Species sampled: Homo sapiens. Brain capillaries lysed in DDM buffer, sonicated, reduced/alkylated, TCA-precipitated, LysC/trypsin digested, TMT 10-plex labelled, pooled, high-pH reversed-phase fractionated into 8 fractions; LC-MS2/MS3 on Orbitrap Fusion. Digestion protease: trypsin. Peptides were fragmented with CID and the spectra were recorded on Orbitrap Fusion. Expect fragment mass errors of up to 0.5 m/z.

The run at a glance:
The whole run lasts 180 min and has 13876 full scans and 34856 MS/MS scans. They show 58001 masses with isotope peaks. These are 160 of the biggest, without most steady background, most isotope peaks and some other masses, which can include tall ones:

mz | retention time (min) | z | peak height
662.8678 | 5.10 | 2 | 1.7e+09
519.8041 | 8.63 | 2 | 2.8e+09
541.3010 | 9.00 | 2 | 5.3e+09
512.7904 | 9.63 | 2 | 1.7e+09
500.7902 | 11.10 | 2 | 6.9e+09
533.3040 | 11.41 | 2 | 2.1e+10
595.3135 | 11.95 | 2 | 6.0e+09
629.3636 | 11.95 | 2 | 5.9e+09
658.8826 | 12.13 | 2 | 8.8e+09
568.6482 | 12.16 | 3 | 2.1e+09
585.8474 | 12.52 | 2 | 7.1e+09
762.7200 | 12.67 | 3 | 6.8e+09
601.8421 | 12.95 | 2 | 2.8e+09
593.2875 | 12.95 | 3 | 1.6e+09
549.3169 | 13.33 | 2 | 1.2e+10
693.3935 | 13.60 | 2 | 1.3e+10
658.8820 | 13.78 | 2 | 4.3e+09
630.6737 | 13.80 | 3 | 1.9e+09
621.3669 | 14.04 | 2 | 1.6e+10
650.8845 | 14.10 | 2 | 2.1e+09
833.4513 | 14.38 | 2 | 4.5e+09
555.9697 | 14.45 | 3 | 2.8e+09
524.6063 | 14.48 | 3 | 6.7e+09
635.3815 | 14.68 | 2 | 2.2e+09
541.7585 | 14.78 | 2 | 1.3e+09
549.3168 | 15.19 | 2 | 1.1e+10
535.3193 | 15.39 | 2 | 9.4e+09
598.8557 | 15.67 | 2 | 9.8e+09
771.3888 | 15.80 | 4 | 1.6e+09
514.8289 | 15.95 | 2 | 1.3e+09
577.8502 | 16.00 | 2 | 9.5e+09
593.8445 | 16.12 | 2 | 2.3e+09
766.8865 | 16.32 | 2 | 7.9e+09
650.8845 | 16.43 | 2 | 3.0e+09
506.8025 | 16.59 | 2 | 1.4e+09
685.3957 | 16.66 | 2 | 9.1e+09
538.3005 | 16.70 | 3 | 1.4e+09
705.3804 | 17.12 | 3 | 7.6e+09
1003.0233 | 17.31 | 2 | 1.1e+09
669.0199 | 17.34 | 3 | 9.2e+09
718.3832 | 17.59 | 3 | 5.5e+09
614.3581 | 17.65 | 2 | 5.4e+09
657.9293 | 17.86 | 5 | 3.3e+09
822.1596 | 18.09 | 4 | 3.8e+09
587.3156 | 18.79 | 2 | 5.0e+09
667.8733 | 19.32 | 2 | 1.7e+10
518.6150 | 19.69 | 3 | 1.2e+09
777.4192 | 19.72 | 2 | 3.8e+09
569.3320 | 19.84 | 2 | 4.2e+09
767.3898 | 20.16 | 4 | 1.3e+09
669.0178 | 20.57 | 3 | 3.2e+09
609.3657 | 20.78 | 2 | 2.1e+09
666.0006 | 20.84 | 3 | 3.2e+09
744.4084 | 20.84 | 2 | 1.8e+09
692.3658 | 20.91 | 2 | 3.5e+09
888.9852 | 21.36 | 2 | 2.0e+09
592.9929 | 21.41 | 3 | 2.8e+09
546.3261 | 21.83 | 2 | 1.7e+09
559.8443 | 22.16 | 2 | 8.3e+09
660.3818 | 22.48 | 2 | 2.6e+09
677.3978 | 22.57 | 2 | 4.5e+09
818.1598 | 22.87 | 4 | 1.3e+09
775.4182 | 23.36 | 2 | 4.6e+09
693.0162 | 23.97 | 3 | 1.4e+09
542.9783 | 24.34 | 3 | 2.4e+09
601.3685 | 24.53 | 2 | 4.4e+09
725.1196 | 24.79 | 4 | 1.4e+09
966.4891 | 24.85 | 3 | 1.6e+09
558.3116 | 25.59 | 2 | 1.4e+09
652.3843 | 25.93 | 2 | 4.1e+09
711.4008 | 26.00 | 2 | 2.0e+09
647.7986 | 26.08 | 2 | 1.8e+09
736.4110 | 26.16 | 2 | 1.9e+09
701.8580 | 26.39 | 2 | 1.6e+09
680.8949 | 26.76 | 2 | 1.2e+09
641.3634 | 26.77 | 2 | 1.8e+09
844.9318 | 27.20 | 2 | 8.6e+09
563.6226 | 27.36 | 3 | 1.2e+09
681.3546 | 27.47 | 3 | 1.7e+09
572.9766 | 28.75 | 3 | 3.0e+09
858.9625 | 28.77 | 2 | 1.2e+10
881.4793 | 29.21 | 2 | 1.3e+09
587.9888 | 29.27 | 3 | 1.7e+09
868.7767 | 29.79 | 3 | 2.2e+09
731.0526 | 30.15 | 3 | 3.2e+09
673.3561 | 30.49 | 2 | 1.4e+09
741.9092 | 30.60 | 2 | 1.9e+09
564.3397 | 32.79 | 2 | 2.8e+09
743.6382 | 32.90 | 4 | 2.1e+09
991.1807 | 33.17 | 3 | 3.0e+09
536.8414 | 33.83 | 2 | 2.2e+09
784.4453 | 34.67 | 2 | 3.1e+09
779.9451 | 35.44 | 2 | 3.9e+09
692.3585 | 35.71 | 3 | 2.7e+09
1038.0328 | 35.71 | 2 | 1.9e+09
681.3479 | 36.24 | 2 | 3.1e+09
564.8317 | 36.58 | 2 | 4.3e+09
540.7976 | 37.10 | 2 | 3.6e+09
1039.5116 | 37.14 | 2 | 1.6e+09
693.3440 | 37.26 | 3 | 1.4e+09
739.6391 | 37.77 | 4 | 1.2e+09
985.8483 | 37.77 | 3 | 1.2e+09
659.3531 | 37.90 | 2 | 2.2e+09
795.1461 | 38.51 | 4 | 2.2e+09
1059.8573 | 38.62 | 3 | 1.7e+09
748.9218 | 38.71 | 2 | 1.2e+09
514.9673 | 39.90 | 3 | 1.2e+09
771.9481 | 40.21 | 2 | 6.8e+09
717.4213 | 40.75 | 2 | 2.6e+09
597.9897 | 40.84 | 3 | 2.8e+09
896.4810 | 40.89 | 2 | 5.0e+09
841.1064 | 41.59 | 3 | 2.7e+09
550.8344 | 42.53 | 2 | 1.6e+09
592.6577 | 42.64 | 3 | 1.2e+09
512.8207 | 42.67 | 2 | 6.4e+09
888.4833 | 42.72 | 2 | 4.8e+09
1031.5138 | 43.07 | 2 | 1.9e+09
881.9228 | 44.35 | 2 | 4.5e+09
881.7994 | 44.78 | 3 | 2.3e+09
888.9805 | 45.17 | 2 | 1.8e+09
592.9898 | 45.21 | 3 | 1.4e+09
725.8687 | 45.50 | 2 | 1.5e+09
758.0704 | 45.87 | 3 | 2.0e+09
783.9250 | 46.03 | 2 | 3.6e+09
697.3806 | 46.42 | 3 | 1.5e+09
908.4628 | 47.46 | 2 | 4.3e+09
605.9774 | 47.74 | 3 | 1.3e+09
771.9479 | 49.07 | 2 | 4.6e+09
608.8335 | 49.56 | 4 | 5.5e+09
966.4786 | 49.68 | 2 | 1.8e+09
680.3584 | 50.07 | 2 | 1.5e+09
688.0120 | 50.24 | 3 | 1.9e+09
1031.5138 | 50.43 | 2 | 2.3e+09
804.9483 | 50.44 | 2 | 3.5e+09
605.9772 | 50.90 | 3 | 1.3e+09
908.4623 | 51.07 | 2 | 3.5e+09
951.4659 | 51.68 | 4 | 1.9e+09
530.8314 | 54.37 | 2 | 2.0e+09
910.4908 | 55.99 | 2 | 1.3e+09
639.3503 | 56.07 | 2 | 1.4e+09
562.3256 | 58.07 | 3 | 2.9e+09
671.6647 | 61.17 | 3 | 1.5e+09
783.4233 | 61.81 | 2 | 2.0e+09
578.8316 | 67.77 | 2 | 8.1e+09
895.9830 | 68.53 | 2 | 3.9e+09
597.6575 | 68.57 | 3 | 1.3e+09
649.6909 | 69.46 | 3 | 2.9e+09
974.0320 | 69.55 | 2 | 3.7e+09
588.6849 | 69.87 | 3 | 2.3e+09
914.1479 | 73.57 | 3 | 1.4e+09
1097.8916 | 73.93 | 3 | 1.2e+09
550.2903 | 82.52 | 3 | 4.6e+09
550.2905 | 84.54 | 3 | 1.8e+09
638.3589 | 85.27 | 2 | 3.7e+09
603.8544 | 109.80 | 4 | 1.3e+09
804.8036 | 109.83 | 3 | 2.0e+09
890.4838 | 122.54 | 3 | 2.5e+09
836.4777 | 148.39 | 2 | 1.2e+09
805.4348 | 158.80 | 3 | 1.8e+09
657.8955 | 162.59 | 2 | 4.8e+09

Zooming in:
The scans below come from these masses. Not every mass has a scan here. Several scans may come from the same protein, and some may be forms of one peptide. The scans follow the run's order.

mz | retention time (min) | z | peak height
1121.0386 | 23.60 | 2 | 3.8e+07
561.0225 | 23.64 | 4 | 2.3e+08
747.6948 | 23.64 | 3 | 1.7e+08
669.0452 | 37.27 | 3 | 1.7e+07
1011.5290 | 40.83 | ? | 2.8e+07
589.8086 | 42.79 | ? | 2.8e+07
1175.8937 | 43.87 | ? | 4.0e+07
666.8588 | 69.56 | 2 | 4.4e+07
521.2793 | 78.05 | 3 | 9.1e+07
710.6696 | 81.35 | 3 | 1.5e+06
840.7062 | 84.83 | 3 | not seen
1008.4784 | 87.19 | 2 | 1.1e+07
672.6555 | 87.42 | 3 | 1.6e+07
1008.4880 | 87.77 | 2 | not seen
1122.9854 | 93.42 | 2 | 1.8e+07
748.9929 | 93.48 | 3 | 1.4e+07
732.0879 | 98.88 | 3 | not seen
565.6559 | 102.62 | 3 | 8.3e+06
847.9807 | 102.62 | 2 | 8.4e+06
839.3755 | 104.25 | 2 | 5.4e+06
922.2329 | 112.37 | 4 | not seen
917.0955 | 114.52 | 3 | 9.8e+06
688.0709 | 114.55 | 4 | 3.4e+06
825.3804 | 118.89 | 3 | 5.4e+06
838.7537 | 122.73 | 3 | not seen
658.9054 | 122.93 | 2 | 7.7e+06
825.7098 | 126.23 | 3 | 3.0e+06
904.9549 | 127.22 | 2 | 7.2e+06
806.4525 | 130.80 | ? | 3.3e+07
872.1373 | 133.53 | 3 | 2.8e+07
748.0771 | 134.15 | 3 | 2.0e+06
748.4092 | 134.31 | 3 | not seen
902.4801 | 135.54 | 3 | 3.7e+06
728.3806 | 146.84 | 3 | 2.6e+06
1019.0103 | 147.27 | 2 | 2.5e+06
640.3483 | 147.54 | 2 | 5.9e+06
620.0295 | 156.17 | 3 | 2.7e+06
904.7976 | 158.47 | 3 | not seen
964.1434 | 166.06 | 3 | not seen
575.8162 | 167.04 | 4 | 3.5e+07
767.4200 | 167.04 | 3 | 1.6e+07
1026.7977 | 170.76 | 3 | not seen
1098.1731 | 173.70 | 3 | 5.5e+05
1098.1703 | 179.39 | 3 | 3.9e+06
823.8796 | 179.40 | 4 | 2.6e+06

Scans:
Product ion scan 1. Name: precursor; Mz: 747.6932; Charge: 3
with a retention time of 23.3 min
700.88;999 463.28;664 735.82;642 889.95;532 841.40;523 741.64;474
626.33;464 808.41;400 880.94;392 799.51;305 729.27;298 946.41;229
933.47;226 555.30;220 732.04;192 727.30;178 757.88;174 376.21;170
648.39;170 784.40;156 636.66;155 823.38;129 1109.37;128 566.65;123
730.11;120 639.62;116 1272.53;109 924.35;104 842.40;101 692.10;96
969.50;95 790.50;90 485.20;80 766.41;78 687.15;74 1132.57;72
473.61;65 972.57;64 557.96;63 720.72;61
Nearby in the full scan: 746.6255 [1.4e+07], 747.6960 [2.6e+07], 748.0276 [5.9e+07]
Proposed sequence: C[Carbamidomethyl]HAGHLNGVYYQGGTYSK[TMT6plex]
Estimated probability: 98%
Identified fragments:
700.88	b12^2
463.28	y2
889.95	b16^2
841.40	y6
741.64	parent-H2O^3
626.33	y3
808.41	b15^2
880.94	b16-H2O^2
799.51	b15-H2O^2
729.27	b13^2
946.41	b9
933.47	b17^2
555.30	b10^2
727.30	y4
757.88	b14^2
376.21	y1
648.39	y9^2
784.40	y5
636.66	b11^2
823.38	y6-H2O
1109.37	b10
1272.53	b11
924.35	b17-H2O^2
842.40	y6 iso1
969.50	y7
485.20	y7^2
766.41	y5-H2O
1132.57	y8
473.61	b9^2
972.57	y16^2

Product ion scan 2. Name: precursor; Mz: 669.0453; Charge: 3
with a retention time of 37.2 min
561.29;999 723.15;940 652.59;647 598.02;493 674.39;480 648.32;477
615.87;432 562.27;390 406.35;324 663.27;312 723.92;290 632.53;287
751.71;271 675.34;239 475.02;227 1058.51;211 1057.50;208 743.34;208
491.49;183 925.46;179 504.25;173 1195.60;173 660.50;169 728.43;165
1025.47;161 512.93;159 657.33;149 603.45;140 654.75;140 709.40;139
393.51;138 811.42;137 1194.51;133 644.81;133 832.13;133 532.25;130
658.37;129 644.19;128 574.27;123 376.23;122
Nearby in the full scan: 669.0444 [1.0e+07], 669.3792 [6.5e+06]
Proposed sequence: [TMT6plex]-LTIGEGQQ[Deamidated]HHLGGAK[TMT6plex]
Estimated probability: 55%
Other candidates: [TMT6plex]-LTIGEGQ[Deamidated]QHHLGGAK[TMT6plex], 45%
The peaks do not settle the modification site.
Identified fragments (first sequence):
561.29	y4
723.15	b11^2
598.02	b9^2
674.39	y5
562.27	y4 iso1
406.35	y6^2
663.27	parent-H2O^3
751.71	b12^2
675.34	y5 iso1
475.02	y7^2
1057.50	b8
743.34	b5
504.25	y3
657.33	y5-NH3 or b10-H2O^2
603.45	y9^2
811.42	y6
1194.51	b9
832.13	y14^2
376.23	y1

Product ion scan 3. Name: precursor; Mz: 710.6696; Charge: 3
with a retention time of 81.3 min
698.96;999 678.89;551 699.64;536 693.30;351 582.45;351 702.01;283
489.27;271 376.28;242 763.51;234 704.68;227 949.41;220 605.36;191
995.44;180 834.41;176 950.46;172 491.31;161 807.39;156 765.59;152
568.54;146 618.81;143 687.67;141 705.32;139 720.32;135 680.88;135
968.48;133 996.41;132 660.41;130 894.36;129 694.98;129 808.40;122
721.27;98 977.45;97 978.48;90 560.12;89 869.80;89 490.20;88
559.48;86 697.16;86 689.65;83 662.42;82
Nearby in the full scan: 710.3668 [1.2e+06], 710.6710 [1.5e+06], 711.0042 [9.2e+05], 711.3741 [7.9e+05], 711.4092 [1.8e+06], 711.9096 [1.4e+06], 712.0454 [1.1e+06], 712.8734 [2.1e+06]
Proposed sequence: [TMT6plex]-NGMQFSTWDNDNDK[TMT6plex]
Estimated probability: 99%
Identified fragments:
582.45	b8-H2O^2
489.27	b7-H2O^2
376.28	y1
763.51	b11^2
704.68	parent-H2O^3
949.41	y6
605.36	y3
995.44	b7
834.41	y5
491.31	y2
807.39	b5
568.54	y7^2
618.81	y8^2
720.32	y4
996.41	b7 iso1
660.41	b4
894.36	b6 or y13^2
977.45	b7-H2O
662.42	y9^2

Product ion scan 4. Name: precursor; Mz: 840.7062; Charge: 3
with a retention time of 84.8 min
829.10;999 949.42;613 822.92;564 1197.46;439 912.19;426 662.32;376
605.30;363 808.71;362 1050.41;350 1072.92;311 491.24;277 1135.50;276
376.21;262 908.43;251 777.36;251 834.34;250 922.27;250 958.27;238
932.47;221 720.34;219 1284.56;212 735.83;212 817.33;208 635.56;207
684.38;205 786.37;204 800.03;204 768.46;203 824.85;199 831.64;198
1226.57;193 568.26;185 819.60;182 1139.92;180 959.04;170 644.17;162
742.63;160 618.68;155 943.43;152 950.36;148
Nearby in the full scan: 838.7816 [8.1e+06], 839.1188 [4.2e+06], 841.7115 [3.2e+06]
Compared with scan 3, this peptide measures about 390.11 Da heavier. Recurring here: scan 3's y2, y3, y4, y5, y6, y7^2, y8^2 and y9^2. Moved by the same mass, divided by the ion's charge: that scan's b4 to 1050.41 (b9 here), b5 to 1197.46 (b10 here), b11^2 to 958.27 (b16^2 here).
Proposed sequence: FFTSHNGMQFSTWDNDNDK[TMT6plex]
Estimated probability: 99%
Identified fragments:
949.42	y6
1197.46	b10
662.32	y9^2
605.30	y3
1050.41	b9
1072.92	b18^2
491.24	y2
1135.50	y7
376.21	y1
777.36	b13-H2O^2
834.34	y5
922.27	b8
958.27	b16^2
932.47	y6-NH3
720.34	y4
1284.56	b11
735.83	y10^2
817.33	y5-NH3
684.38	b12-H2O^2
786.37	b13^2
800.03	y11^2
568.26	y7^2
742.63	y17^3
618.68	y8^2
950.36	y6 iso1

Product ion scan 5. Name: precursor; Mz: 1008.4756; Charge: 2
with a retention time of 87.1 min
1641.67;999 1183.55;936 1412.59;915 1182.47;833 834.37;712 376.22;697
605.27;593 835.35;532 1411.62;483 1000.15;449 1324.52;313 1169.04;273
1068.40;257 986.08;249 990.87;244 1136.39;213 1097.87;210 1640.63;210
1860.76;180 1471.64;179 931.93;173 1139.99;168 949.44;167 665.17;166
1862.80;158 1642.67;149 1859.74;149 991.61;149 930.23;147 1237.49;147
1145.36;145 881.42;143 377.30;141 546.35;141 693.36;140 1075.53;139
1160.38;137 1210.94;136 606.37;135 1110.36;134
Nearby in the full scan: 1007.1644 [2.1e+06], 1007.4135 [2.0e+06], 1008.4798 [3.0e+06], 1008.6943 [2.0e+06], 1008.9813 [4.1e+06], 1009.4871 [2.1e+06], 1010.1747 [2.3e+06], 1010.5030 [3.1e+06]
Relative to scan 3, this peptide measures about 114.05 Da lighter. Recurring here: scan 3's y1, y3, y5 and y6. Shifted by that mass: that scan's b4 to 546.35 (b3 here), b5 to 693.36 (b4 here), b7 to 881.42 (b6 here).
Proposed sequence: [TMT6plex]-GMQFSTWDNDNDK[TMT6plex]
Estimated probability: 99%
Identified fragments:
1182.47	b8
834.37	y5
376.22	y1
605.27	y3
1411.62	b10
1640.63	b12
949.44	y6
881.42	b6
377.30	y1 iso1
546.35	b3
693.36	b4
606.37	y3 iso1

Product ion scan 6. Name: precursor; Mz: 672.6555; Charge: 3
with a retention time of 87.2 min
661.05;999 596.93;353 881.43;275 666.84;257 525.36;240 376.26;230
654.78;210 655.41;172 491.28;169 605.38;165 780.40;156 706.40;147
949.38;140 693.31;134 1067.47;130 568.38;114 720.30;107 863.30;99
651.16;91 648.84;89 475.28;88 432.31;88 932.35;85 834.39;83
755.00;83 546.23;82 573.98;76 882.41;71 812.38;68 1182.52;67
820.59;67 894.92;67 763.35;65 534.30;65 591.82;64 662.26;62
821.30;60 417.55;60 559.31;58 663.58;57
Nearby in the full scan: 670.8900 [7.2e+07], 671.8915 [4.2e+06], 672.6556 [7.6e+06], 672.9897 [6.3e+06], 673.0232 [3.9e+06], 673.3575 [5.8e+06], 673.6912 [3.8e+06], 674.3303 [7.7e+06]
The same neutral mass as scan 5, at another charge and at about the same time. Shared peaks include that scan's b3, b4, b6, b8, y1, y3, y5 and y6.
Proposed sequence: [TMT6plex]-GMQFSTWDNDNDK[TMT6plex]
Estimated probability: 99%
Identified fragments:
881.43	b6
666.84	parent-H2O^3
525.36	b7-H2O^2
376.26	y1
491.28	y2
605.38	y3
780.40	b5
706.40	b10^2
949.38	y6
693.31	b4
1067.47	b7
568.38	y7^2
720.30	y4
648.84	b9^2
475.28	y6^2
432.31	b6-H2O^2
932.35	y6-NH3
834.39	y5
546.23	b3
882.41	b6 iso1
1182.52	b8
534.30	b7^2
591.82	b8^2
821.30	b12^2
559.31	y7-H2O^2

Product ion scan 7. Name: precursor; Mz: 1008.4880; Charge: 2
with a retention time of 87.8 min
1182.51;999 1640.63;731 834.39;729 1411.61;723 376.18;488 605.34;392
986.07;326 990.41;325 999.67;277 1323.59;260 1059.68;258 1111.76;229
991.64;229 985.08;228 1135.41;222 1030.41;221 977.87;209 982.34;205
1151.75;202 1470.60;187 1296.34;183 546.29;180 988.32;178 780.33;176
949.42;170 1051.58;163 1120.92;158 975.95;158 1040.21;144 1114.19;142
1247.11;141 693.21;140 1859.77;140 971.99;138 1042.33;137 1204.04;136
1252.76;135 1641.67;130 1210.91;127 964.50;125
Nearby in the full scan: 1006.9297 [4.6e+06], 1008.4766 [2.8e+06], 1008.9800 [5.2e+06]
The same neutral mass as scan 6, in a different charge state. Shared peaks include that scan's b3, b4, b5, b8, y1, y3, y5 and y6.
Proposed sequence: [TMT6plex]-GMQFSTWDNDNDK[TMT6plex]
Estimated probability: 90%
Identified fragments:
1182.51	b8
1640.63	b12
834.39	y5
1411.61	b10
376.18	y1
605.34	y3
999.67	parent-H2O^2
1323.59	y9
1135.41	y7
1470.60	y10
546.29	b3
780.33	b5
949.42	y6
693.21	b4
1641.67	b12 iso1

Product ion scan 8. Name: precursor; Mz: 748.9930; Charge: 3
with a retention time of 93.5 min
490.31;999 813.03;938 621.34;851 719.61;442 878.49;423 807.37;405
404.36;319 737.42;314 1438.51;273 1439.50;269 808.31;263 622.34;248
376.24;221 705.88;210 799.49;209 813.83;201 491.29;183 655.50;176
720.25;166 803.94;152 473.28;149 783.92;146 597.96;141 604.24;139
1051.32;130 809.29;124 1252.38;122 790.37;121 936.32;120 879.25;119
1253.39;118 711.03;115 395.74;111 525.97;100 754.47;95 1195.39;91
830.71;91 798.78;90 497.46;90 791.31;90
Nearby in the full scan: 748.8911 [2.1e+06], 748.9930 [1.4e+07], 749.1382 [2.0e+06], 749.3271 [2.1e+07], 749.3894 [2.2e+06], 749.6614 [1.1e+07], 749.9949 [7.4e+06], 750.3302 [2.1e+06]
Proposed sequence: FEGNC[Carbamidomethyl]AEQDGSGWWMNK[TMT6plex]
Estimated probability: 99%
Identified fragments:
490.31	y2
813.03	b14^2
621.34	y3
878.49	b15^2
807.37	y4
404.36	y4^2
1438.51	b13
1439.50	b13 iso1
622.34	y3 iso1
376.24	y1
491.29	y2 iso1
655.50	y9^2
720.25	b13^2
803.94	b14-H2O^2
473.28	y2-NH3
783.92	y11^2
597.96	y8^2
604.24	y3-NH3
1051.32	b9
1252.38	b12
790.37	y4-NH3
936.32	b8
1253.39	b12 iso1
525.97	y6^2 or b9^2
1195.39	b11
497.46	y5^2

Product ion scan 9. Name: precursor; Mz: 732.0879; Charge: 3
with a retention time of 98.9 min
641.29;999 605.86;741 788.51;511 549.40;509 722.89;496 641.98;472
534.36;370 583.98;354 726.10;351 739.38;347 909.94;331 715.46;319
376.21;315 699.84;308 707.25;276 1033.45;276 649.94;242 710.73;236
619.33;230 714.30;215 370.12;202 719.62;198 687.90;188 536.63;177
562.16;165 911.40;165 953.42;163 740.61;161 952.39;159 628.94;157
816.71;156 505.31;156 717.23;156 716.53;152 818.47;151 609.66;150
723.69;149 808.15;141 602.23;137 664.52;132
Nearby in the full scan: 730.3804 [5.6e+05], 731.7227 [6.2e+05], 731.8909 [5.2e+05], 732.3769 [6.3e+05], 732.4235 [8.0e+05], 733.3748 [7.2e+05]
Proposed sequence: no reliable match

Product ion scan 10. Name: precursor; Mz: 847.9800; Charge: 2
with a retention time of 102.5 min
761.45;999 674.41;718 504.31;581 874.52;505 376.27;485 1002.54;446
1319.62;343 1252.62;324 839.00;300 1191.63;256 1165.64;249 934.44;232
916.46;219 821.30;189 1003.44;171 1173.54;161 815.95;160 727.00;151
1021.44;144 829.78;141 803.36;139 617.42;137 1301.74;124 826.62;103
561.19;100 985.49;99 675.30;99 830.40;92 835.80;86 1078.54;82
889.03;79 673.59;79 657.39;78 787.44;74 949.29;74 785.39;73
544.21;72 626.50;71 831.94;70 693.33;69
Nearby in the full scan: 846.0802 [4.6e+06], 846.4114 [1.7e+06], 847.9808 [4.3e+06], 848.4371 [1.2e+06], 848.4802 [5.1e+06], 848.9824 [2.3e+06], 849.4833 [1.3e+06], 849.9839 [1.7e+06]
Proposed sequence: LESLSYQLSGLQK[TMT6plex]
Estimated probability: 99%
Identified fragments:
761.45	y5
674.41	y4
504.31	y2
874.52	y6
376.27	y1
1002.54	y7
1319.62	b12
1252.62	y9
839.00	parent-H2O^2
1191.63	b11
1165.64	y8
934.44	b8
916.46	b8-H2O
821.30	b7
1173.54	b11-H2O
727.00	y11^2
1021.44	b9
803.36	b7-H2O
617.42	y3
985.49	y7-NH3
1078.54	b10
657.39	y4-NH3
693.33	b6

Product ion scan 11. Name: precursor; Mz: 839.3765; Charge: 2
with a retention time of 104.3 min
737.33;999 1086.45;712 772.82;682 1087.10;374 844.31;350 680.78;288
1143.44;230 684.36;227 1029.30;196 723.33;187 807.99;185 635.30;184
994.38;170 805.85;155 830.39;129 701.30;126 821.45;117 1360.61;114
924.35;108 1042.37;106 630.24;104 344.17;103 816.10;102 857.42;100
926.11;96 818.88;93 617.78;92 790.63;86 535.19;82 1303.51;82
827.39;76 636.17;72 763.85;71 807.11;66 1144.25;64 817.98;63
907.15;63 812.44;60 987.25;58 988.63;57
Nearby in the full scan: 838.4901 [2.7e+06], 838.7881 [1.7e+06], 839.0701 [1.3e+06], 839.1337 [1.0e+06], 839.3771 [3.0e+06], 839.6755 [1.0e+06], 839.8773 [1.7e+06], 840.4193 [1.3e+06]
Proposed sequence: [TMT6plex]-FGSYC[Carbamidomethyl]PTTC[Carbamidomethyl]GIAD
Estimated probability: 99%
Identified fragments:
737.33	y7
844.31	b5
1143.44	b8
684.36	b4
994.38	y9
830.39	parent-H2O^2
1360.61	b10
1042.37	b7
535.19	y5
1303.51	b9
827.39	b5-NH3
1144.25	b8 iso1

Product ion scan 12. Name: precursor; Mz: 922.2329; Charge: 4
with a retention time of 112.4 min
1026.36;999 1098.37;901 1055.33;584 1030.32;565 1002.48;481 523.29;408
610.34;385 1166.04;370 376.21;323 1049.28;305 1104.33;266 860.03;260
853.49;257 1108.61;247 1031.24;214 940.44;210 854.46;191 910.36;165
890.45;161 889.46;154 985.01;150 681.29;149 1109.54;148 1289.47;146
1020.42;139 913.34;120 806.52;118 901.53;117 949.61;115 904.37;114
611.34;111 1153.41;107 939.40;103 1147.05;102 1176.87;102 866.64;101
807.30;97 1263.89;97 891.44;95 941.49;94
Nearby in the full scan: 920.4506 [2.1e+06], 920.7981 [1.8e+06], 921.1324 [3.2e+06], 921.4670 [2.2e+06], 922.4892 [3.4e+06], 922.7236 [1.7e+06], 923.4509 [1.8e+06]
Proposed sequence: [TMT6plex]-TQTPPVSPAPQPTEERLPSSPVYEDAASFK[TMT6plex] at M+1
Estimated probability: 45%
Other candidates: [TMT6plex]-TQTPPVSPAPQ[Deamidated]PTEERLPSSPVYEDAASFK[TMT6plex], 20%; [TMT6plex]-TQ[Deamidated]TPPVSPAPQPTEERLPSSPVYEDAASFK[TMT6plex], 10%; [TMT6plex]-TQTPPVSPAPQPTEER[Deamidated]LPSSPVYEDAASFK[TMT6plex], 10%; anything else, 15%
Identified fragments (first sequence):
1030.32	b17^2
523.29	y2
610.34	y3
1166.04	b20^2
376.21	y1
860.03	y21^3
853.49	b6
1108.61	b9
940.44	b7
681.29	y4
1109.54	b9 iso1
1289.47	y21^2
611.34	y3 iso1
1176.87	y19^2
1263.89	b22^2
941.49	b7 iso1

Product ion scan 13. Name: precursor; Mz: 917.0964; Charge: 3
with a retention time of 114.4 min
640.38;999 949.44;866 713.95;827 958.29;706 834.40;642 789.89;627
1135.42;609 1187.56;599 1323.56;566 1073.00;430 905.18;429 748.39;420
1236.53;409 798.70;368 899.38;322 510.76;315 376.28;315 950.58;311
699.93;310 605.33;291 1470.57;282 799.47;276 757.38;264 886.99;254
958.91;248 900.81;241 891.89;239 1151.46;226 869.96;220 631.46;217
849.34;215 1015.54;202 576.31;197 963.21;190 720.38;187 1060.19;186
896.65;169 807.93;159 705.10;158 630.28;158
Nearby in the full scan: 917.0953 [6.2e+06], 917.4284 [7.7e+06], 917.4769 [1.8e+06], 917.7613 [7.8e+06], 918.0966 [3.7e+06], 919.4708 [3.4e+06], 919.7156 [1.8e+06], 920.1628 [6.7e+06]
Compared with scan 4, this peptide measures about 229.17 Da heavier. The peaks in common include scan 4's y1, y3, y4, y5, y6 and y7. Shifted by that mass, divided by the ion's charge: scan 4's b8 to 1151.46, b13^2 to 900.81, b16^2 to 1073.00.
Proposed sequence: [TMT6plex]-FFTSHNGMQFSTWDNDNDK[TMT6plex]
Estimated probability: 99%
Identified fragments:
640.38	b9^2
949.44	y6
713.95	b10^2
958.29	b14^2
834.40	y5
1135.42	y7
1323.56	y9
1073.00	b16^2
748.39	b11-H2O^2
1236.53	y8
510.76	b7^2
376.28	y1
950.58	y6 iso1
605.33	y3
1470.57	y10
757.38	b11^2
900.81	b13^2
891.89	b13-H2O^2
1151.46	b8
631.46	b9-H2O^2
849.34	b5
1015.54	b15^2
576.31	b8^2
720.38	y4
807.93	b12^2
705.10	b10-H2O^2

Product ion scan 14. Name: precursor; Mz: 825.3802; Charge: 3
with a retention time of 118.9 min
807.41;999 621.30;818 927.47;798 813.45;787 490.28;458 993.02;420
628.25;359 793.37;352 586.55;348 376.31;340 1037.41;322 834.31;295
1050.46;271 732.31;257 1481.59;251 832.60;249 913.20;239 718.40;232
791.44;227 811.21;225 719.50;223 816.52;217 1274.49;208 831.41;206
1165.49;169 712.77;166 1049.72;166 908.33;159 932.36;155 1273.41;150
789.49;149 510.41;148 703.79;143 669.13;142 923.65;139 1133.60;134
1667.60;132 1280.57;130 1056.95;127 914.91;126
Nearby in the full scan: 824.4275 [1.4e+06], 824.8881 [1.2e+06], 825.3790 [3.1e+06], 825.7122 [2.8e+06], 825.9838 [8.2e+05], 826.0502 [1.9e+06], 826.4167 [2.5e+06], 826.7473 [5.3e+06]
Against scan 8, the neutral mass is about 229.16 Da heavier. The peaks in common include scan 8's y1, y2, y3 and y4. Shifted by that mass, divided by the ion's charge: scan 8's b8 to 1165.49, b9 to 1280.57, b12 to 1481.59, b13 to 1667.60, b14^2 to 927.47.
Proposed sequence: [TMT6plex]-FEGNC[Carbamidomethyl]AEQDGSGWWMNK[TMT6plex]
Estimated probability: 99%
Identified fragments:
807.41	y4
621.30	y3
927.47	b14^2
490.28	y2
993.02	b15^2
376.31	y1
1037.41	b7
834.31	b13^2
1050.46	y6
732.31	b12-H2O^2
1481.59	b12
1165.49	b8
712.77	b11^2
1049.72	y16^2 or b16^2
908.33	b6
789.49	y4-H2O
703.79	b11-H2O^2
669.13	b10^2
1667.60	b13
1280.57	b9

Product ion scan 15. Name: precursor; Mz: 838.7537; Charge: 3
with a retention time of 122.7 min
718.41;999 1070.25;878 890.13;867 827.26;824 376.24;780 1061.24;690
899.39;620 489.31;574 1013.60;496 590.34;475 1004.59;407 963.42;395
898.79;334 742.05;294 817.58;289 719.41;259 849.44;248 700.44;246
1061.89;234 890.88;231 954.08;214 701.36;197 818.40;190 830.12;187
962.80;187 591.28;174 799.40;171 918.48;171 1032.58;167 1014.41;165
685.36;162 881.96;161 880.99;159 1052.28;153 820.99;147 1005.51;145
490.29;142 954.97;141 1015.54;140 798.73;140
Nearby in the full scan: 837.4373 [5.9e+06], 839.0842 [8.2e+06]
Proposed sequence: AHEAC[Carbamidomethyl]GPMEIDSALNTVQTLK[TMT6plex]
Estimated probability: 90%
Identified fragments:
718.41	y4
1070.25	b20^2
376.24	y1
899.39	b17^2
489.31	y2
1013.60	b19^2
590.34	y3
1004.59	b19-H2O^2
963.42	b18^2
742.05	b14^2
817.58	y5
719.41	y4 iso1
849.44	b16^2
700.44	y4-H2O
954.08	b18-H2O^2
818.40	y5 iso1
591.28	y3 iso1
918.48	y6
1032.58	y7
685.36	b13^2
490.29	y2 iso1
798.73	b15^2

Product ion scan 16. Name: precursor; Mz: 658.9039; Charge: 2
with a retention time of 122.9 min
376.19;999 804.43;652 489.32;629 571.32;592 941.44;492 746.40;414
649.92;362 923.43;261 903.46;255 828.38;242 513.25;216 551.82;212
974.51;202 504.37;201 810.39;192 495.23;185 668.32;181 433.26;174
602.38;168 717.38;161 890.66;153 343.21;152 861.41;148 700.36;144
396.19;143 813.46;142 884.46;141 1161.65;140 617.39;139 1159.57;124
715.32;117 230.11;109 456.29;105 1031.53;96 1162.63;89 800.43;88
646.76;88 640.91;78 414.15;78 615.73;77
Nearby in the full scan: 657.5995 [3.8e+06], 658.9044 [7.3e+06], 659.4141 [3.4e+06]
Proposed sequence: TLAGAVSDLLK[TMT6plex]
Estimated probability: 99%
Identified fragments:
376.19	y1
804.43	y5
489.32	y2
941.44	b10
649.92	parent-H2O^2
923.43	b10-H2O
903.46	y6
828.38	b9
513.25	b6
551.82	y9^2
974.51	y7
810.39	b9-H2O
495.23	b6-H2O
602.38	y3
717.38	y4
343.21	b4
700.36	y4-NH3
396.19	b5-H2O
715.32	b8
1031.53	y8
800.43	a9
414.15	b5

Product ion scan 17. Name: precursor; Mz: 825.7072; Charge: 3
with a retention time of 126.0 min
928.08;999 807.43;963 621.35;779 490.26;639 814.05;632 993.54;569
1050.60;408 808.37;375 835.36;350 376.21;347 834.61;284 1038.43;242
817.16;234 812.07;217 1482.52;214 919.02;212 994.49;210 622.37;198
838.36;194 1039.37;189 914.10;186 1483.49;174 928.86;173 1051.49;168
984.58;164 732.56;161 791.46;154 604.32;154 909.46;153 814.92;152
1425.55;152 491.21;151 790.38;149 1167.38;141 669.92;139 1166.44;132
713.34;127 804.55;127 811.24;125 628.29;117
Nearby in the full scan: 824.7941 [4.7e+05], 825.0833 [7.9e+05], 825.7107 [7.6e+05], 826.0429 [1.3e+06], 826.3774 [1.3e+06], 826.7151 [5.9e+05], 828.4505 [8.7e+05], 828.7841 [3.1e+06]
Relative to scan 14, the neutral mass is about 0.98 Da heavier. Shared peaks include that scan's y1, y2, y3 and y4.
Proposed sequence: [TMT6plex]-FEGN[Deamidated]C[Carbamidomethyl]AEQDGSGWWMNK[TMT6plex]
Estimated probability: 90%
Identified fragments:
928.08	b14^2
807.43	y4
621.35	y3
490.26	y2
993.54	y5
1050.60	y6 or b16^2
808.37	y4 iso1
376.21	y1
1038.43	b7
1482.52	b12
919.02	b14-H2O^2
994.49	y5 iso1
622.37	y3 iso1
838.36	b5
1039.37	b7 iso1
1483.49	b12 iso1
984.58	b15-H2O^2
604.32	y3-NH3
909.46	b6
1425.55	b11
491.21	y2 iso1
790.38	y4-NH3
669.92	b10^2
1166.44	b8
713.34	b11^2

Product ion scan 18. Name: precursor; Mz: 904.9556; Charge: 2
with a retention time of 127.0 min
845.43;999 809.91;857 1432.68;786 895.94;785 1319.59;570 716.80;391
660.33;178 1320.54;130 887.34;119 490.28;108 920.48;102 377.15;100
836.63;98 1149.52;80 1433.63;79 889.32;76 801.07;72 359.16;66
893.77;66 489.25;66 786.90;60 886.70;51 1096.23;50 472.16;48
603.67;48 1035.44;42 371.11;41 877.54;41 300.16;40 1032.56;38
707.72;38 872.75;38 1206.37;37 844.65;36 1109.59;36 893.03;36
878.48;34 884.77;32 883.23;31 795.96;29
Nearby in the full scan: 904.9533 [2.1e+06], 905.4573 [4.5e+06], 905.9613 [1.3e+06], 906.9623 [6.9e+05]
Proposed sequence: [TMT6plex]-ASTPNGYDNGIIWAT
Estimated probability: 99%
Identified fragments:
1432.68	b12
895.94	parent-H2O^2
1319.59	b11
660.33	y6
1320.54	y12
490.28	y4
920.48	b7
377.15	y3
1149.52	b9
1433.63	b12 iso1
889.32	y8
359.16	y3-H2O
489.25	b3
1109.59	y10

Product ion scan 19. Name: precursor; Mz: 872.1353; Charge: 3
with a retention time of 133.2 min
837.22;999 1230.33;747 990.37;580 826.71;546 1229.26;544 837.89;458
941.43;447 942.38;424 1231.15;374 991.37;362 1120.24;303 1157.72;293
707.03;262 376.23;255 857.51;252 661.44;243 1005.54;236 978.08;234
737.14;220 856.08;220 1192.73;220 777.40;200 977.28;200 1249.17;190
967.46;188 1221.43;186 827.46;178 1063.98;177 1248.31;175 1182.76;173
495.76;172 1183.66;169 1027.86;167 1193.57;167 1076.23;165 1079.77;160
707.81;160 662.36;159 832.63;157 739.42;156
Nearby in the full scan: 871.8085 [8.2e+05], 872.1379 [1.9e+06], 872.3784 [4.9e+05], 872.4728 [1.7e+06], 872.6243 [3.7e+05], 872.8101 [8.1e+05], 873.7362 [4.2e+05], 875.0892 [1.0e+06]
Proposed sequence: [TMT6plex]-AYTN[Deamidated]FDAERDALNIETAIK[TMT6plex]
Estimated probability: 45%
Other candidates: [TMT6plex]-AYTNFDAERDALNIETAIK[TMT6plex] at M+1, 20%; [TMT6plex]-AYTNFDAERDALN[Deamidated]IETAIK[TMT6plex], 20%; anything else, 15%
Identified fragments (first sequence):
837.22	y13^2
1120.24	b18^2
1157.72	y18^2
376.23	y1
661.44	y4
737.14	y11^2
977.28	b15^2
1063.98	b17^2
1027.86	b16^2
1076.23	y17^2

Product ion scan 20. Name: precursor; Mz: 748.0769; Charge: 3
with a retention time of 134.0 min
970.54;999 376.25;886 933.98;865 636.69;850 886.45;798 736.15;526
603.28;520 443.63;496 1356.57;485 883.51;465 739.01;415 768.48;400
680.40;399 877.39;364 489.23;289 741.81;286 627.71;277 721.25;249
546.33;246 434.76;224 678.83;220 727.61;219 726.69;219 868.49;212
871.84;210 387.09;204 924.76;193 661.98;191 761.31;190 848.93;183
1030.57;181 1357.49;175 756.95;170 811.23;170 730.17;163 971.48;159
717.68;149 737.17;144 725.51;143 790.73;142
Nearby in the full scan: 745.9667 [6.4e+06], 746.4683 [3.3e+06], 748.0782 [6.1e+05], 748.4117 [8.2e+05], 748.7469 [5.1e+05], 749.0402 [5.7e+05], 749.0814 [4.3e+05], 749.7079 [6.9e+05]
Proposed sequence: [TMT6plex]-ALQLLDSPC[Carbamidomethyl]EPADGGLK[TMT6plex]
Estimated probability: 99%
Identified fragments:
970.54	b7
376.25	y1
933.98	b16^2
636.69	y10^2
886.45	y7
603.28	y4
443.63	y7^2
1356.57	b10
883.51	b6
768.48	b5
680.40	y11^2
877.39	b15^2
489.23	y2
546.33	y3
678.83	b10^2
727.61	b11^2
868.49	y7-H2O or b15-H2O^2
848.93	b14^2
1357.49	b10 iso1

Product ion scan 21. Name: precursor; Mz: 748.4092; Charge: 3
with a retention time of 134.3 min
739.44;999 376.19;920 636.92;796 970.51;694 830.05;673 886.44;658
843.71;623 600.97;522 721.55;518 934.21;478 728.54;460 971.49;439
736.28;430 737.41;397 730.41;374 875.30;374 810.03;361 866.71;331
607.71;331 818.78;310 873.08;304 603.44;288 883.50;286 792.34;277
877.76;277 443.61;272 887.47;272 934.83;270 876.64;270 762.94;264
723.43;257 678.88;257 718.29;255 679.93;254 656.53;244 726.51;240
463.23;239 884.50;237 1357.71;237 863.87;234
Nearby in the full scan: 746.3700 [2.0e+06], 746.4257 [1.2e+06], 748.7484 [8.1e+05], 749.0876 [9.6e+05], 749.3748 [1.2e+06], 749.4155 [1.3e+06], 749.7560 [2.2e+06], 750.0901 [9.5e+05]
Proposed sequence: [TMT6plex]-ALQLLDSPC[Carbamidomethyl]EPADGGLK[TMT6plex] at M+1
Estimated probability: 95%
Identified fragments:
376.19	y1
636.92	y10^2
970.51	b7
886.44	y7
934.21	b16^2
603.44	y4
883.50	b6
877.76	b15^2
443.61	y7^2
887.47	y7 iso1
762.94	b12^2
678.88	b10^2
718.29	y5

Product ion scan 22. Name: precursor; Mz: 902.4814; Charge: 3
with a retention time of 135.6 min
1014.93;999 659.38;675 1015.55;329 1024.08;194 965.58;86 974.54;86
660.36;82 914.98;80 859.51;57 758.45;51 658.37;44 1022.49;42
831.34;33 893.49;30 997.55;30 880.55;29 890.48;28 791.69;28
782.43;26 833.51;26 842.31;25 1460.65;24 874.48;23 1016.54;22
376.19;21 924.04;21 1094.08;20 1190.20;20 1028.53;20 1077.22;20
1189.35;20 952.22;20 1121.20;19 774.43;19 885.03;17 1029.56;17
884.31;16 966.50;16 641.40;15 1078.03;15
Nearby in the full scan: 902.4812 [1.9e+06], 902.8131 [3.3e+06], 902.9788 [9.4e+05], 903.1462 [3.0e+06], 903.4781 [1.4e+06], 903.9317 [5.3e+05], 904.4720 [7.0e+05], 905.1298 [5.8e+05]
Proposed sequence: [TMT6plex]-GDWSVGAPGGVQEITYTVPADK[TMT6plex]
Estimated probability: 90%
Identified fragments:
1014.93	b18-H2O^2
659.38	y4
1024.08	b18^2
965.58	b17-H2O^2
974.54	b17^2
660.36	y4 iso1
914.98	b16-H2O^2
859.51	y6
758.45	y5
1022.49	y7
831.34	b6
893.49	y15-H2O^2
833.51	b15-H2O^2
874.48	a7
376.19	y1
924.04	b16^2
774.43	b5

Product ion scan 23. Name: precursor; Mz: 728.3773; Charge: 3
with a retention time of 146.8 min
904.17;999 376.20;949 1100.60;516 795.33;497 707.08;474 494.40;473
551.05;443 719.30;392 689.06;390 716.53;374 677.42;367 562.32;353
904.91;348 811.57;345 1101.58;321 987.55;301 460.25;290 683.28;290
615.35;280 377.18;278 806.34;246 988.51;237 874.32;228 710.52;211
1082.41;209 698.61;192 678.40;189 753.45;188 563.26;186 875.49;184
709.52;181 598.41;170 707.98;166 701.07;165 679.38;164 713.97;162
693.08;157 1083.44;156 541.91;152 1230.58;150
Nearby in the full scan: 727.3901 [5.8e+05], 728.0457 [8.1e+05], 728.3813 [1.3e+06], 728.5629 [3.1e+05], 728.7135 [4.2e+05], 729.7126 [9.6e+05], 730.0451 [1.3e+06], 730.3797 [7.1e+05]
Proposed sequence: [TMT6plex]-ELMLEQQEM[Oxidation]LMGEK[TMT6plex]
Estimated probability: 95%
Identified fragments:
376.20	y1
551.05	b7^2
689.06	b9^2
716.53	b4
562.32	y3
904.91	b13^2
811.57	b11^2
377.18	y1 iso1
806.34	y5
1082.41	y7
1083.44	y7 iso1
541.91	y7^2
1230.58	b8

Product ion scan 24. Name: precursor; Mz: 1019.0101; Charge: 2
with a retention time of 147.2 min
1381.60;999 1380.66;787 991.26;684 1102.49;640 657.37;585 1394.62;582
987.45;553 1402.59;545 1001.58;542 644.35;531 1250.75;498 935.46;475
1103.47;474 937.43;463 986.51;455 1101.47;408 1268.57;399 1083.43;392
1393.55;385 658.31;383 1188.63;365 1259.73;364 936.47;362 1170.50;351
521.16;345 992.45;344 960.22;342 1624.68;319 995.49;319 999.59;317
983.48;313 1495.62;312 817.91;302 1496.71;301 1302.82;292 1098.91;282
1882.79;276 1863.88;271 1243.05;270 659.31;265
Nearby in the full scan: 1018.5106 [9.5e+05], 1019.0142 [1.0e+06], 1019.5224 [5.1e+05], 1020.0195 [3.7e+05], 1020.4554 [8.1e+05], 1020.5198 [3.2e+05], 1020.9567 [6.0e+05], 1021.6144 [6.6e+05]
Proposed sequence: [TMT6plex]-AIQDMFPN[Deamidated]MDQEVIR
Estimated probability: 25%
Other candidates: anything else, 75%
Identified fragments:
1380.66	y11
1102.49	y9
657.37	b4
644.35	y5
935.46	b6
1103.47	y9 iso1
1393.55	b10
936.47	b6 iso1
1495.62	y12
1496.71	y12 iso1

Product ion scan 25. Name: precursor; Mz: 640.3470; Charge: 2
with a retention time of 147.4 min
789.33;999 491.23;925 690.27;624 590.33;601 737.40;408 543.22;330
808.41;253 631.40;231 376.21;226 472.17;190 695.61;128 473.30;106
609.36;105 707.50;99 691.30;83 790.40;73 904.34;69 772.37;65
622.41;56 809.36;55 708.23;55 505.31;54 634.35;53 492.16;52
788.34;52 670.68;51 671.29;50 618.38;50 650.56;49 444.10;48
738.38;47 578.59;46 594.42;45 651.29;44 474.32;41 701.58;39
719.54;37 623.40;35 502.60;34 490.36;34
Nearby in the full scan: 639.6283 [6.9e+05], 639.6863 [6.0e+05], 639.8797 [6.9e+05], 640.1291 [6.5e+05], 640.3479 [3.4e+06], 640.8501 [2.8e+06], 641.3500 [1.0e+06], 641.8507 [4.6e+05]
Proposed sequence: [TMT6plex]-MEAEVDK[TMT6plex]
Estimated probability: 50%
Other candidates: anything else, 50%
Identified fragments:
789.33	b5
491.23	y2
690.27	b4
590.33	y3
543.22	b3-H2O
631.40	parent-H2O^2
376.21	y1
472.17	b2-H2O
691.30	b4 iso1
904.34	b6
772.37	y5-H2O
492.16	y2 iso1

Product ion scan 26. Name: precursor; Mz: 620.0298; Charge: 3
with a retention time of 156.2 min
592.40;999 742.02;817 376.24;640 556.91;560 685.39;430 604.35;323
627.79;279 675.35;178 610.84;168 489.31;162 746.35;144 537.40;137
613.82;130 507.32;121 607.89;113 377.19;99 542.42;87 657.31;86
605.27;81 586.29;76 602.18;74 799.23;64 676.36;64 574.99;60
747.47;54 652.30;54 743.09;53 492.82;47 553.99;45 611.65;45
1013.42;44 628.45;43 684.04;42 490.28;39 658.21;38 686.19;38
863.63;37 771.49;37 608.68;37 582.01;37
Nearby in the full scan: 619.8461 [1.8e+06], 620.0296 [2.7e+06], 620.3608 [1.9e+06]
Proposed sequence: [TMT6plex]-GLQELQDVAADLK[TMT6plex]
Estimated probability: 99%
Identified fragments:
592.40	b9^2
742.02	b12^2
376.24	y1
556.91	b8^2
685.39	b11^2
604.35	y3
627.79	b10^2
675.35	y4
489.31	y2
746.35	y5
507.32	b7^2
377.19	y1 iso1
657.31	b4
605.27	y3 iso1
586.29	y3-H2O
747.47	y5 iso1
1013.42	b7
490.28	y2 iso1
658.21	b4 iso1

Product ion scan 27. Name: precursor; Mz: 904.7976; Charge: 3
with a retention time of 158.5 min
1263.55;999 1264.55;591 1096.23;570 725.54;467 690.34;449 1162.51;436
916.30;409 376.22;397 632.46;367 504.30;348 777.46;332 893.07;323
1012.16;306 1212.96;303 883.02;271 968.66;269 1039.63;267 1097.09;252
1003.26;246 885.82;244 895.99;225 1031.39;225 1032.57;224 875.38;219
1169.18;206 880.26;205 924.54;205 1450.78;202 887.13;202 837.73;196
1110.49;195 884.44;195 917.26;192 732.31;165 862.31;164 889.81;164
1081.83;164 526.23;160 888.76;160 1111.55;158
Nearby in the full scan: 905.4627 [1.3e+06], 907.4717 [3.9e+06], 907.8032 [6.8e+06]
Proposed sequence: [TMT6plex]-TQEGSAIDMTPIEADFSWQK[TMT6plex]
Estimated probability: 90%
Identified fragments:
1263.55	b10
1264.55	b10 iso1
1096.23	b18-H2O^2
725.54	y10^2
690.34	y3
1162.51	b9
916.30	b7
376.22	y1
632.46	b10^2
504.30	y2
777.46	y4
1012.16	b17^2
968.66	b16^2
1039.63	y6
885.82	b15-H2O^2
1031.39	b8
1169.18	b19^2
924.54	y5
837.73	b14^2
1110.49	y7
917.26	b7 iso1
732.31	b5
1111.55	y7 iso1

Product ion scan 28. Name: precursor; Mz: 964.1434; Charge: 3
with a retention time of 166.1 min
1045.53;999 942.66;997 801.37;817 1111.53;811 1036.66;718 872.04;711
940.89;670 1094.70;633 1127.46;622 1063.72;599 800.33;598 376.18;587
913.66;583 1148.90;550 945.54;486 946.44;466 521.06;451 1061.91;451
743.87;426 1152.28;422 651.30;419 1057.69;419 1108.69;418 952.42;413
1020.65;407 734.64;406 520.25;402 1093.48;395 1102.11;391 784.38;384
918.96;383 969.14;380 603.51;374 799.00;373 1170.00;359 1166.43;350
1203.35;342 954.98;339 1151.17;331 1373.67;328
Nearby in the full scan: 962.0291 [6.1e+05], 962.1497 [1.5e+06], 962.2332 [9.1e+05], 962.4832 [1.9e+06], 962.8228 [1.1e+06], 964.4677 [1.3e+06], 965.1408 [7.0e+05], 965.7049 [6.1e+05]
Proposed sequence: ANQQFLVYC[Carbamidomethyl]EIDGSGNGWTVFQK[TMT6plex]
Estimated probability: 60%
Other candidates: anything else, 40%
Identified fragments:
1045.53	y16^2
801.37	b7
1094.70	y7
376.18	y1
651.30	y3
1020.65	b18^2

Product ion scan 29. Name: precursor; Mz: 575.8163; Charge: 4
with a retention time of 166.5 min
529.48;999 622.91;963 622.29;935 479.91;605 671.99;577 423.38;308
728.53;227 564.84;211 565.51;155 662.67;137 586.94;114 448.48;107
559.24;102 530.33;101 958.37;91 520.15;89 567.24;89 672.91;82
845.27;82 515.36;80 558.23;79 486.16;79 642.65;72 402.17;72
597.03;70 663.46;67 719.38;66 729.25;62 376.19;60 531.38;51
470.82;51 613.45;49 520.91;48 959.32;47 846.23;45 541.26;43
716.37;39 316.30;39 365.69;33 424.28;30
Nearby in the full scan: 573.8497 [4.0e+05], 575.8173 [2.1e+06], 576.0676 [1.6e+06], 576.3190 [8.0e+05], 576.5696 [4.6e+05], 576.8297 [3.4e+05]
Proposed sequence: GHYTEGAELVDAVLDVVRK[TMT6plex]
Estimated probability: 99%
Identified fragments:
529.48	b10^2 or y7^2
622.29	y9^2 or b12^2
479.91	b9^2 or y6^2
671.99	y10^2 or b13^2
423.38	b8^2 or y5^2
728.53	y11^2 or b14^2
564.84	y8^2
662.67	b13-H2O^2 or y10-H2O^2
586.94	b11^2
448.48	y10^3
958.37	b9 or y6
520.15	b10-H2O^2
845.27	b8 or y5
376.19	y1
316.30	y3^2
365.69	y4^2

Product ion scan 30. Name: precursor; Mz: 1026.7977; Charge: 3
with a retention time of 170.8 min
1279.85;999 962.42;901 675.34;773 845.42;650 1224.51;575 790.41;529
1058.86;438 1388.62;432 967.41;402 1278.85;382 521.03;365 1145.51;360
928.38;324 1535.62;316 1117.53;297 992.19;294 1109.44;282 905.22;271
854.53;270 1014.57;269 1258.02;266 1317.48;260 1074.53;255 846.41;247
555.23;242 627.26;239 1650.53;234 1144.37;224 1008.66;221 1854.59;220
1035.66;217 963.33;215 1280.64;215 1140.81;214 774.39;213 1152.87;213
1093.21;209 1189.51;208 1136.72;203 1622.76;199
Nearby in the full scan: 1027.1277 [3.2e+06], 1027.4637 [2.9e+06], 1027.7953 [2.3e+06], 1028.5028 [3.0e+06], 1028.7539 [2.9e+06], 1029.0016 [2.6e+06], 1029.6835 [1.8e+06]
Proposed sequence: [TMT6plex]-YAYFAGGDAGDAFDGFDFGDDPSDK[TMT6plex]
Estimated probability: 99%
Identified fragments:
962.42	y7
675.34	y4
845.42	b5
1224.51	y9
790.41	y5
1058.86	b18^2
1388.62	b12
967.41	y16^2
1145.51	b9
928.38	b16^2
1535.62	b13
1117.53	y20^2 or a9
1109.44	y8
854.53	b15^2
1317.48	b11
1074.53	b8
846.41	b5 iso1
555.23	y8^2
627.26	b3
963.33	y7 iso1
774.39	b4
1152.87	y21^2

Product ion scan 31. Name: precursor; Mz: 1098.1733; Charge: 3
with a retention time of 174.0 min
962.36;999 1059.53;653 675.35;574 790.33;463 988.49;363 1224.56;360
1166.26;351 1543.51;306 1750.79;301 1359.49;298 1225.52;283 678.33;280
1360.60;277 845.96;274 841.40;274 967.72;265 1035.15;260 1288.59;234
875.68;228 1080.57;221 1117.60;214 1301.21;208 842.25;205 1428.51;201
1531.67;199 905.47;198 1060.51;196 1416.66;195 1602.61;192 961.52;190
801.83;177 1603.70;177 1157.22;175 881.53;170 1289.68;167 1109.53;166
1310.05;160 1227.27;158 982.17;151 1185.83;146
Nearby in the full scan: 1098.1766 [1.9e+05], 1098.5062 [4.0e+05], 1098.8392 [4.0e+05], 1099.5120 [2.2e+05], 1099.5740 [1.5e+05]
Against scan 30, the neutral mass is about 214.13 Da heavier. Shared peaks include scan 30's y4, y5, y7, y8, y9 and y16^2. Moved by the same mass: scan 30's b3 to 841.40 (b5 here), b4 to 988.49 (b6 here), b5 to 1059.53 (b7 here), b8 to 1288.59 (b10 here), b9 to 1359.49 (b11 here).
Proposed sequence: [TMT6plex]-LTYAYFAGGDAGDAFDGFDFGDDPSDK[TMT6plex]
Estimated probability: 99%
Identified fragments:
962.36	y7
1059.53	b7
675.35	y4
790.33	y5
988.49	b6
1224.56	y9
1166.26	b20^2
1543.51	y12
1359.49	b11
1225.52	y9 iso1
678.33	b4
1360.60	b11 iso1
845.96	y13^2
841.40	b5
967.72	y16^2
1035.15	b18^2
1288.59	b10
875.68	b15^2
1117.60	y20^2
1428.51	y11
1531.67	b13
905.47	y6
1416.66	b12
1602.61	b14
961.52	b17^2
801.83	b14^2
1603.70	b14 iso1
1157.22	b20-H2O^2
881.53	y14^2
1289.68	b10 iso1
1109.53	y8
1310.05	b23^2

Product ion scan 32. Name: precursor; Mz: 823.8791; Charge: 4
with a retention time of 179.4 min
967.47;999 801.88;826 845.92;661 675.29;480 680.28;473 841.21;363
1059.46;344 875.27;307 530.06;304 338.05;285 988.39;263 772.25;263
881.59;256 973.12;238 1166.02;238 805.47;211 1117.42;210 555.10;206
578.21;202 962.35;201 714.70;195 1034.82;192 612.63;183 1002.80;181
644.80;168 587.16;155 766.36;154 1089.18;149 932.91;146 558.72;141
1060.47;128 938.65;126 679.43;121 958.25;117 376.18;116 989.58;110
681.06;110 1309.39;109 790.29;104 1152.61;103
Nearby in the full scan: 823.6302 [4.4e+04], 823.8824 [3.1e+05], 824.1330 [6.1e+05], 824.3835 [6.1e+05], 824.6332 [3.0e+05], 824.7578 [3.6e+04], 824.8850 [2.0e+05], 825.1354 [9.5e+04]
The same neutral mass as scan 31, at another charge, but 5 min later. Recurring here: scan 31's b20^2, y4, y5, y7, y13^2, y14^2, y16^2 and y20^2.
Proposed sequence: [TMT6plex]-LTYAYFAGGDAGDAFDGFDFGDDPSDK[TMT6plex]
Estimated probability: 99%
Identified fragments:
967.47	y16^2
801.88	b14^2
845.92	y13^2
675.29	y4
680.28	b11^2
1059.46	b7
875.27	b15^2
338.05	y4^2
988.39	b6
772.25	y12^2 or y5-H2O
881.59	y14^2
1166.02	b20^2
1117.42	y20^2
555.10	y8^2
578.21	y3
962.35	y7
714.70	y11^2
1034.82	b18^2
612.63	y9^2
1002.80	y17^2
644.80	b10^2
587.16	b9^2
766.36	b13^2
1089.18	y19^2
932.91	b16^2
558.72	b8^2
938.65	y15^2
376.18	y1
989.58	b6 iso1
1309.39	b23^2
790.29	y5

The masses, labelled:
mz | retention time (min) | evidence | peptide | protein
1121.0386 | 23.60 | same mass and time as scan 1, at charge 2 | C[Carbamidomethyl]HAGHLNGVYYQGGTYSK[TMT6plex] | FGG
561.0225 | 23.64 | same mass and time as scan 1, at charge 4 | C[Carbamidomethyl]HAGHLNGVYYQGGTYSK[TMT6plex] | FGG
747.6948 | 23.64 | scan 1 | C[Carbamidomethyl]HAGHLNGVYYQGGTYSK[TMT6plex] | FGG
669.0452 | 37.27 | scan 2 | [TMT6plex]-LTIGEGQQ[Deamidated]HHLGGAK[TMT6plex] (site uncertain) | FGG
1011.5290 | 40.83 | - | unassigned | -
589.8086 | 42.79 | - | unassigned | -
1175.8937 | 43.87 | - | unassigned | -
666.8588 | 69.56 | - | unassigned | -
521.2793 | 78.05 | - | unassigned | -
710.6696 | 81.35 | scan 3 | [TMT6plex]-NGMQFSTWDNDNDK[TMT6plex] | FGG
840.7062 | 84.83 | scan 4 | FFTSHNGMQFSTWDNDNDK[TMT6plex] | FGG
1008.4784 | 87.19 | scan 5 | [TMT6plex]-GMQFSTWDNDNDK[TMT6plex] | FGG
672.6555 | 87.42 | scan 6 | [TMT6plex]-GMQFSTWDNDNDK[TMT6plex] | FGG
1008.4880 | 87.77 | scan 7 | [TMT6plex]-GMQFSTWDNDNDK[TMT6plex] | FGG
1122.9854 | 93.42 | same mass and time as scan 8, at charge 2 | FEGNC[Carbamidomethyl]AEQDGSGWWMNK[TMT6plex] | FGG
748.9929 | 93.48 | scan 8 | FEGNC[Carbamidomethyl]AEQDGSGWWMNK[TMT6plex] | FGG
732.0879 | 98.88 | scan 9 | unassigned | -
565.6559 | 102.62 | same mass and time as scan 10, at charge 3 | LESLSYQLSGLQK[TMT6plex] | LMNB2
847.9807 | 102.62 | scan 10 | LESLSYQLSGLQK[TMT6plex] | LMNB2
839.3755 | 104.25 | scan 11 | [TMT6plex]-FGSYC[Carbamidomethyl]PTTC[Carbamidomethyl]GIAD | FGG
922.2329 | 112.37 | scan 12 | [TMT6plex]-TQTPPVSPAPQPTEERLPSSPVYEDAASFK[TMT6plex] at M+1 (modification uncertain) | CTTN
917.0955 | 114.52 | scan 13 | [TMT6plex]-FFTSHNGMQFSTWDNDNDK[TMT6plex] | FGG
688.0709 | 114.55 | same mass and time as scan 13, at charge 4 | [TMT6plex]-FFTSHNGMQFSTWDNDNDK[TMT6plex] | FGG
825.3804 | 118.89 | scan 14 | [TMT6plex]-FEGNC[Carbamidomethyl]AEQDGSGWWMNK[TMT6plex] | FGG
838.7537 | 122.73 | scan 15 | AHEAC[Carbamidomethyl]GPMEIDSALNTVQTLK[TMT6plex] | TLN2
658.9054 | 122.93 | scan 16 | TLAGAVSDLLK[TMT6plex] | TLN2
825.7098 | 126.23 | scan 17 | [TMT6plex]-FEGN[Deamidated]C[Carbamidomethyl]AEQDGSGWWMNK[TMT6plex] | FGG
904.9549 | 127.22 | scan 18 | [TMT6plex]-ASTPNGYDNGIIWAT | FGG
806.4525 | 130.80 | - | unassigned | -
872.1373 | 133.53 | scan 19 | [TMT6plex]-AYTN[Deamidated]FDAERDALNIETAIK[TMT6plex] (modification uncertain) | ANXA2 (or a close relative)
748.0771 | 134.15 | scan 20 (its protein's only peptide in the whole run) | [TMT6plex]-ALQLLDSPC[Carbamidomethyl]EPADGGLK[TMT6plex] | SHE (rests on one peptide)
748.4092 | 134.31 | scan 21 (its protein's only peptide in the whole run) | [TMT6plex]-ALQLLDSPC[Carbamidomethyl]EPADGGLK[TMT6plex] at M+1 | SHE (rests on one peptide)
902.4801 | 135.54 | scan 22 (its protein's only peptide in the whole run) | [TMT6plex]-GDWSVGAPGGVQEITYTVPADK[TMT6plex] | FUBP3 (rests on one peptide)
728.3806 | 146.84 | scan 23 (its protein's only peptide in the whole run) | [TMT6plex]-ELMLEQQEM[Oxidation]LMGEK[TMT6plex] | CATSPER3 (rests on one peptide)
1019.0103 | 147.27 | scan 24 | [TMT6plex]-AIQDMFPN[Deamidated]MDQEVIR (only a guess) | TOLLIP, if the peptide is right
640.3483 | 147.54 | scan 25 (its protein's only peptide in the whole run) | [TMT6plex]-MEAEVDK[TMT6plex] (uncertain) | SKA2, if the peptide is right (rests on one peptide)
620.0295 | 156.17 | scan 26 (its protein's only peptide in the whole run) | [TMT6plex]-GLQELQDVAADLK[TMT6plex] | WNT11 (rests on one peptide)
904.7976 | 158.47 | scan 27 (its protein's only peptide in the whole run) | [TMT6plex]-TQEGSAIDMTPIEADFSWQK[TMT6plex] | DENND4C (rests on one peptide)
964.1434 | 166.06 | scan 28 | ANQQFLVYC[Carbamidomethyl]EIDGSGNGWTVFQK[TMT6plex] (uncertain) | FGG, if the peptide is right
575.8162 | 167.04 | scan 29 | GHYTEGAELVDAVLDVVRK[TMT6plex] | TUBB4A (or a close relative)
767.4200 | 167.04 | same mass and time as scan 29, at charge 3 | GHYTEGAELVDAVLDVVRK[TMT6plex] | TUBB4A (or a close relative)
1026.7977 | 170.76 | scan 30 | [TMT6plex]-YAYFAGGDAGDAFDGFDFGDDPSDK[TMT6plex] | FGG
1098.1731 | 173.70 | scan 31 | [TMT6plex]-LTYAYFAGGDAGDAFDGFDFGDDPSDK[TMT6plex] | FGG
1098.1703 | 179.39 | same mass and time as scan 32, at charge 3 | [TMT6plex]-LTYAYFAGGDAGDAFDGFDFGDDPSDK[TMT6plex] | FGG
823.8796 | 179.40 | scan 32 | [TMT6plex]-LTYAYFAGGDAGDAFDGFDFGDDPSDK[TMT6plex] | FGG

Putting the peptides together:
- Scans 1, 2, 3, 4, 5, 6, 7, 8, 11, 13, 14, 17, 18, 30, 31 and 32: 10 peptides of Fibrinogen gamma chain (FGG, P02679). These scans cover residues 41-53, 302-397 and 418-432 of its 453 residues. Scan 28 may belong here too.
- Scans 15 and 16: 2 peptides of Talin-2 (TLN2, Q9Y4G6). These scans cover residues 617-627 and 1043-1063 of its 2542 residues.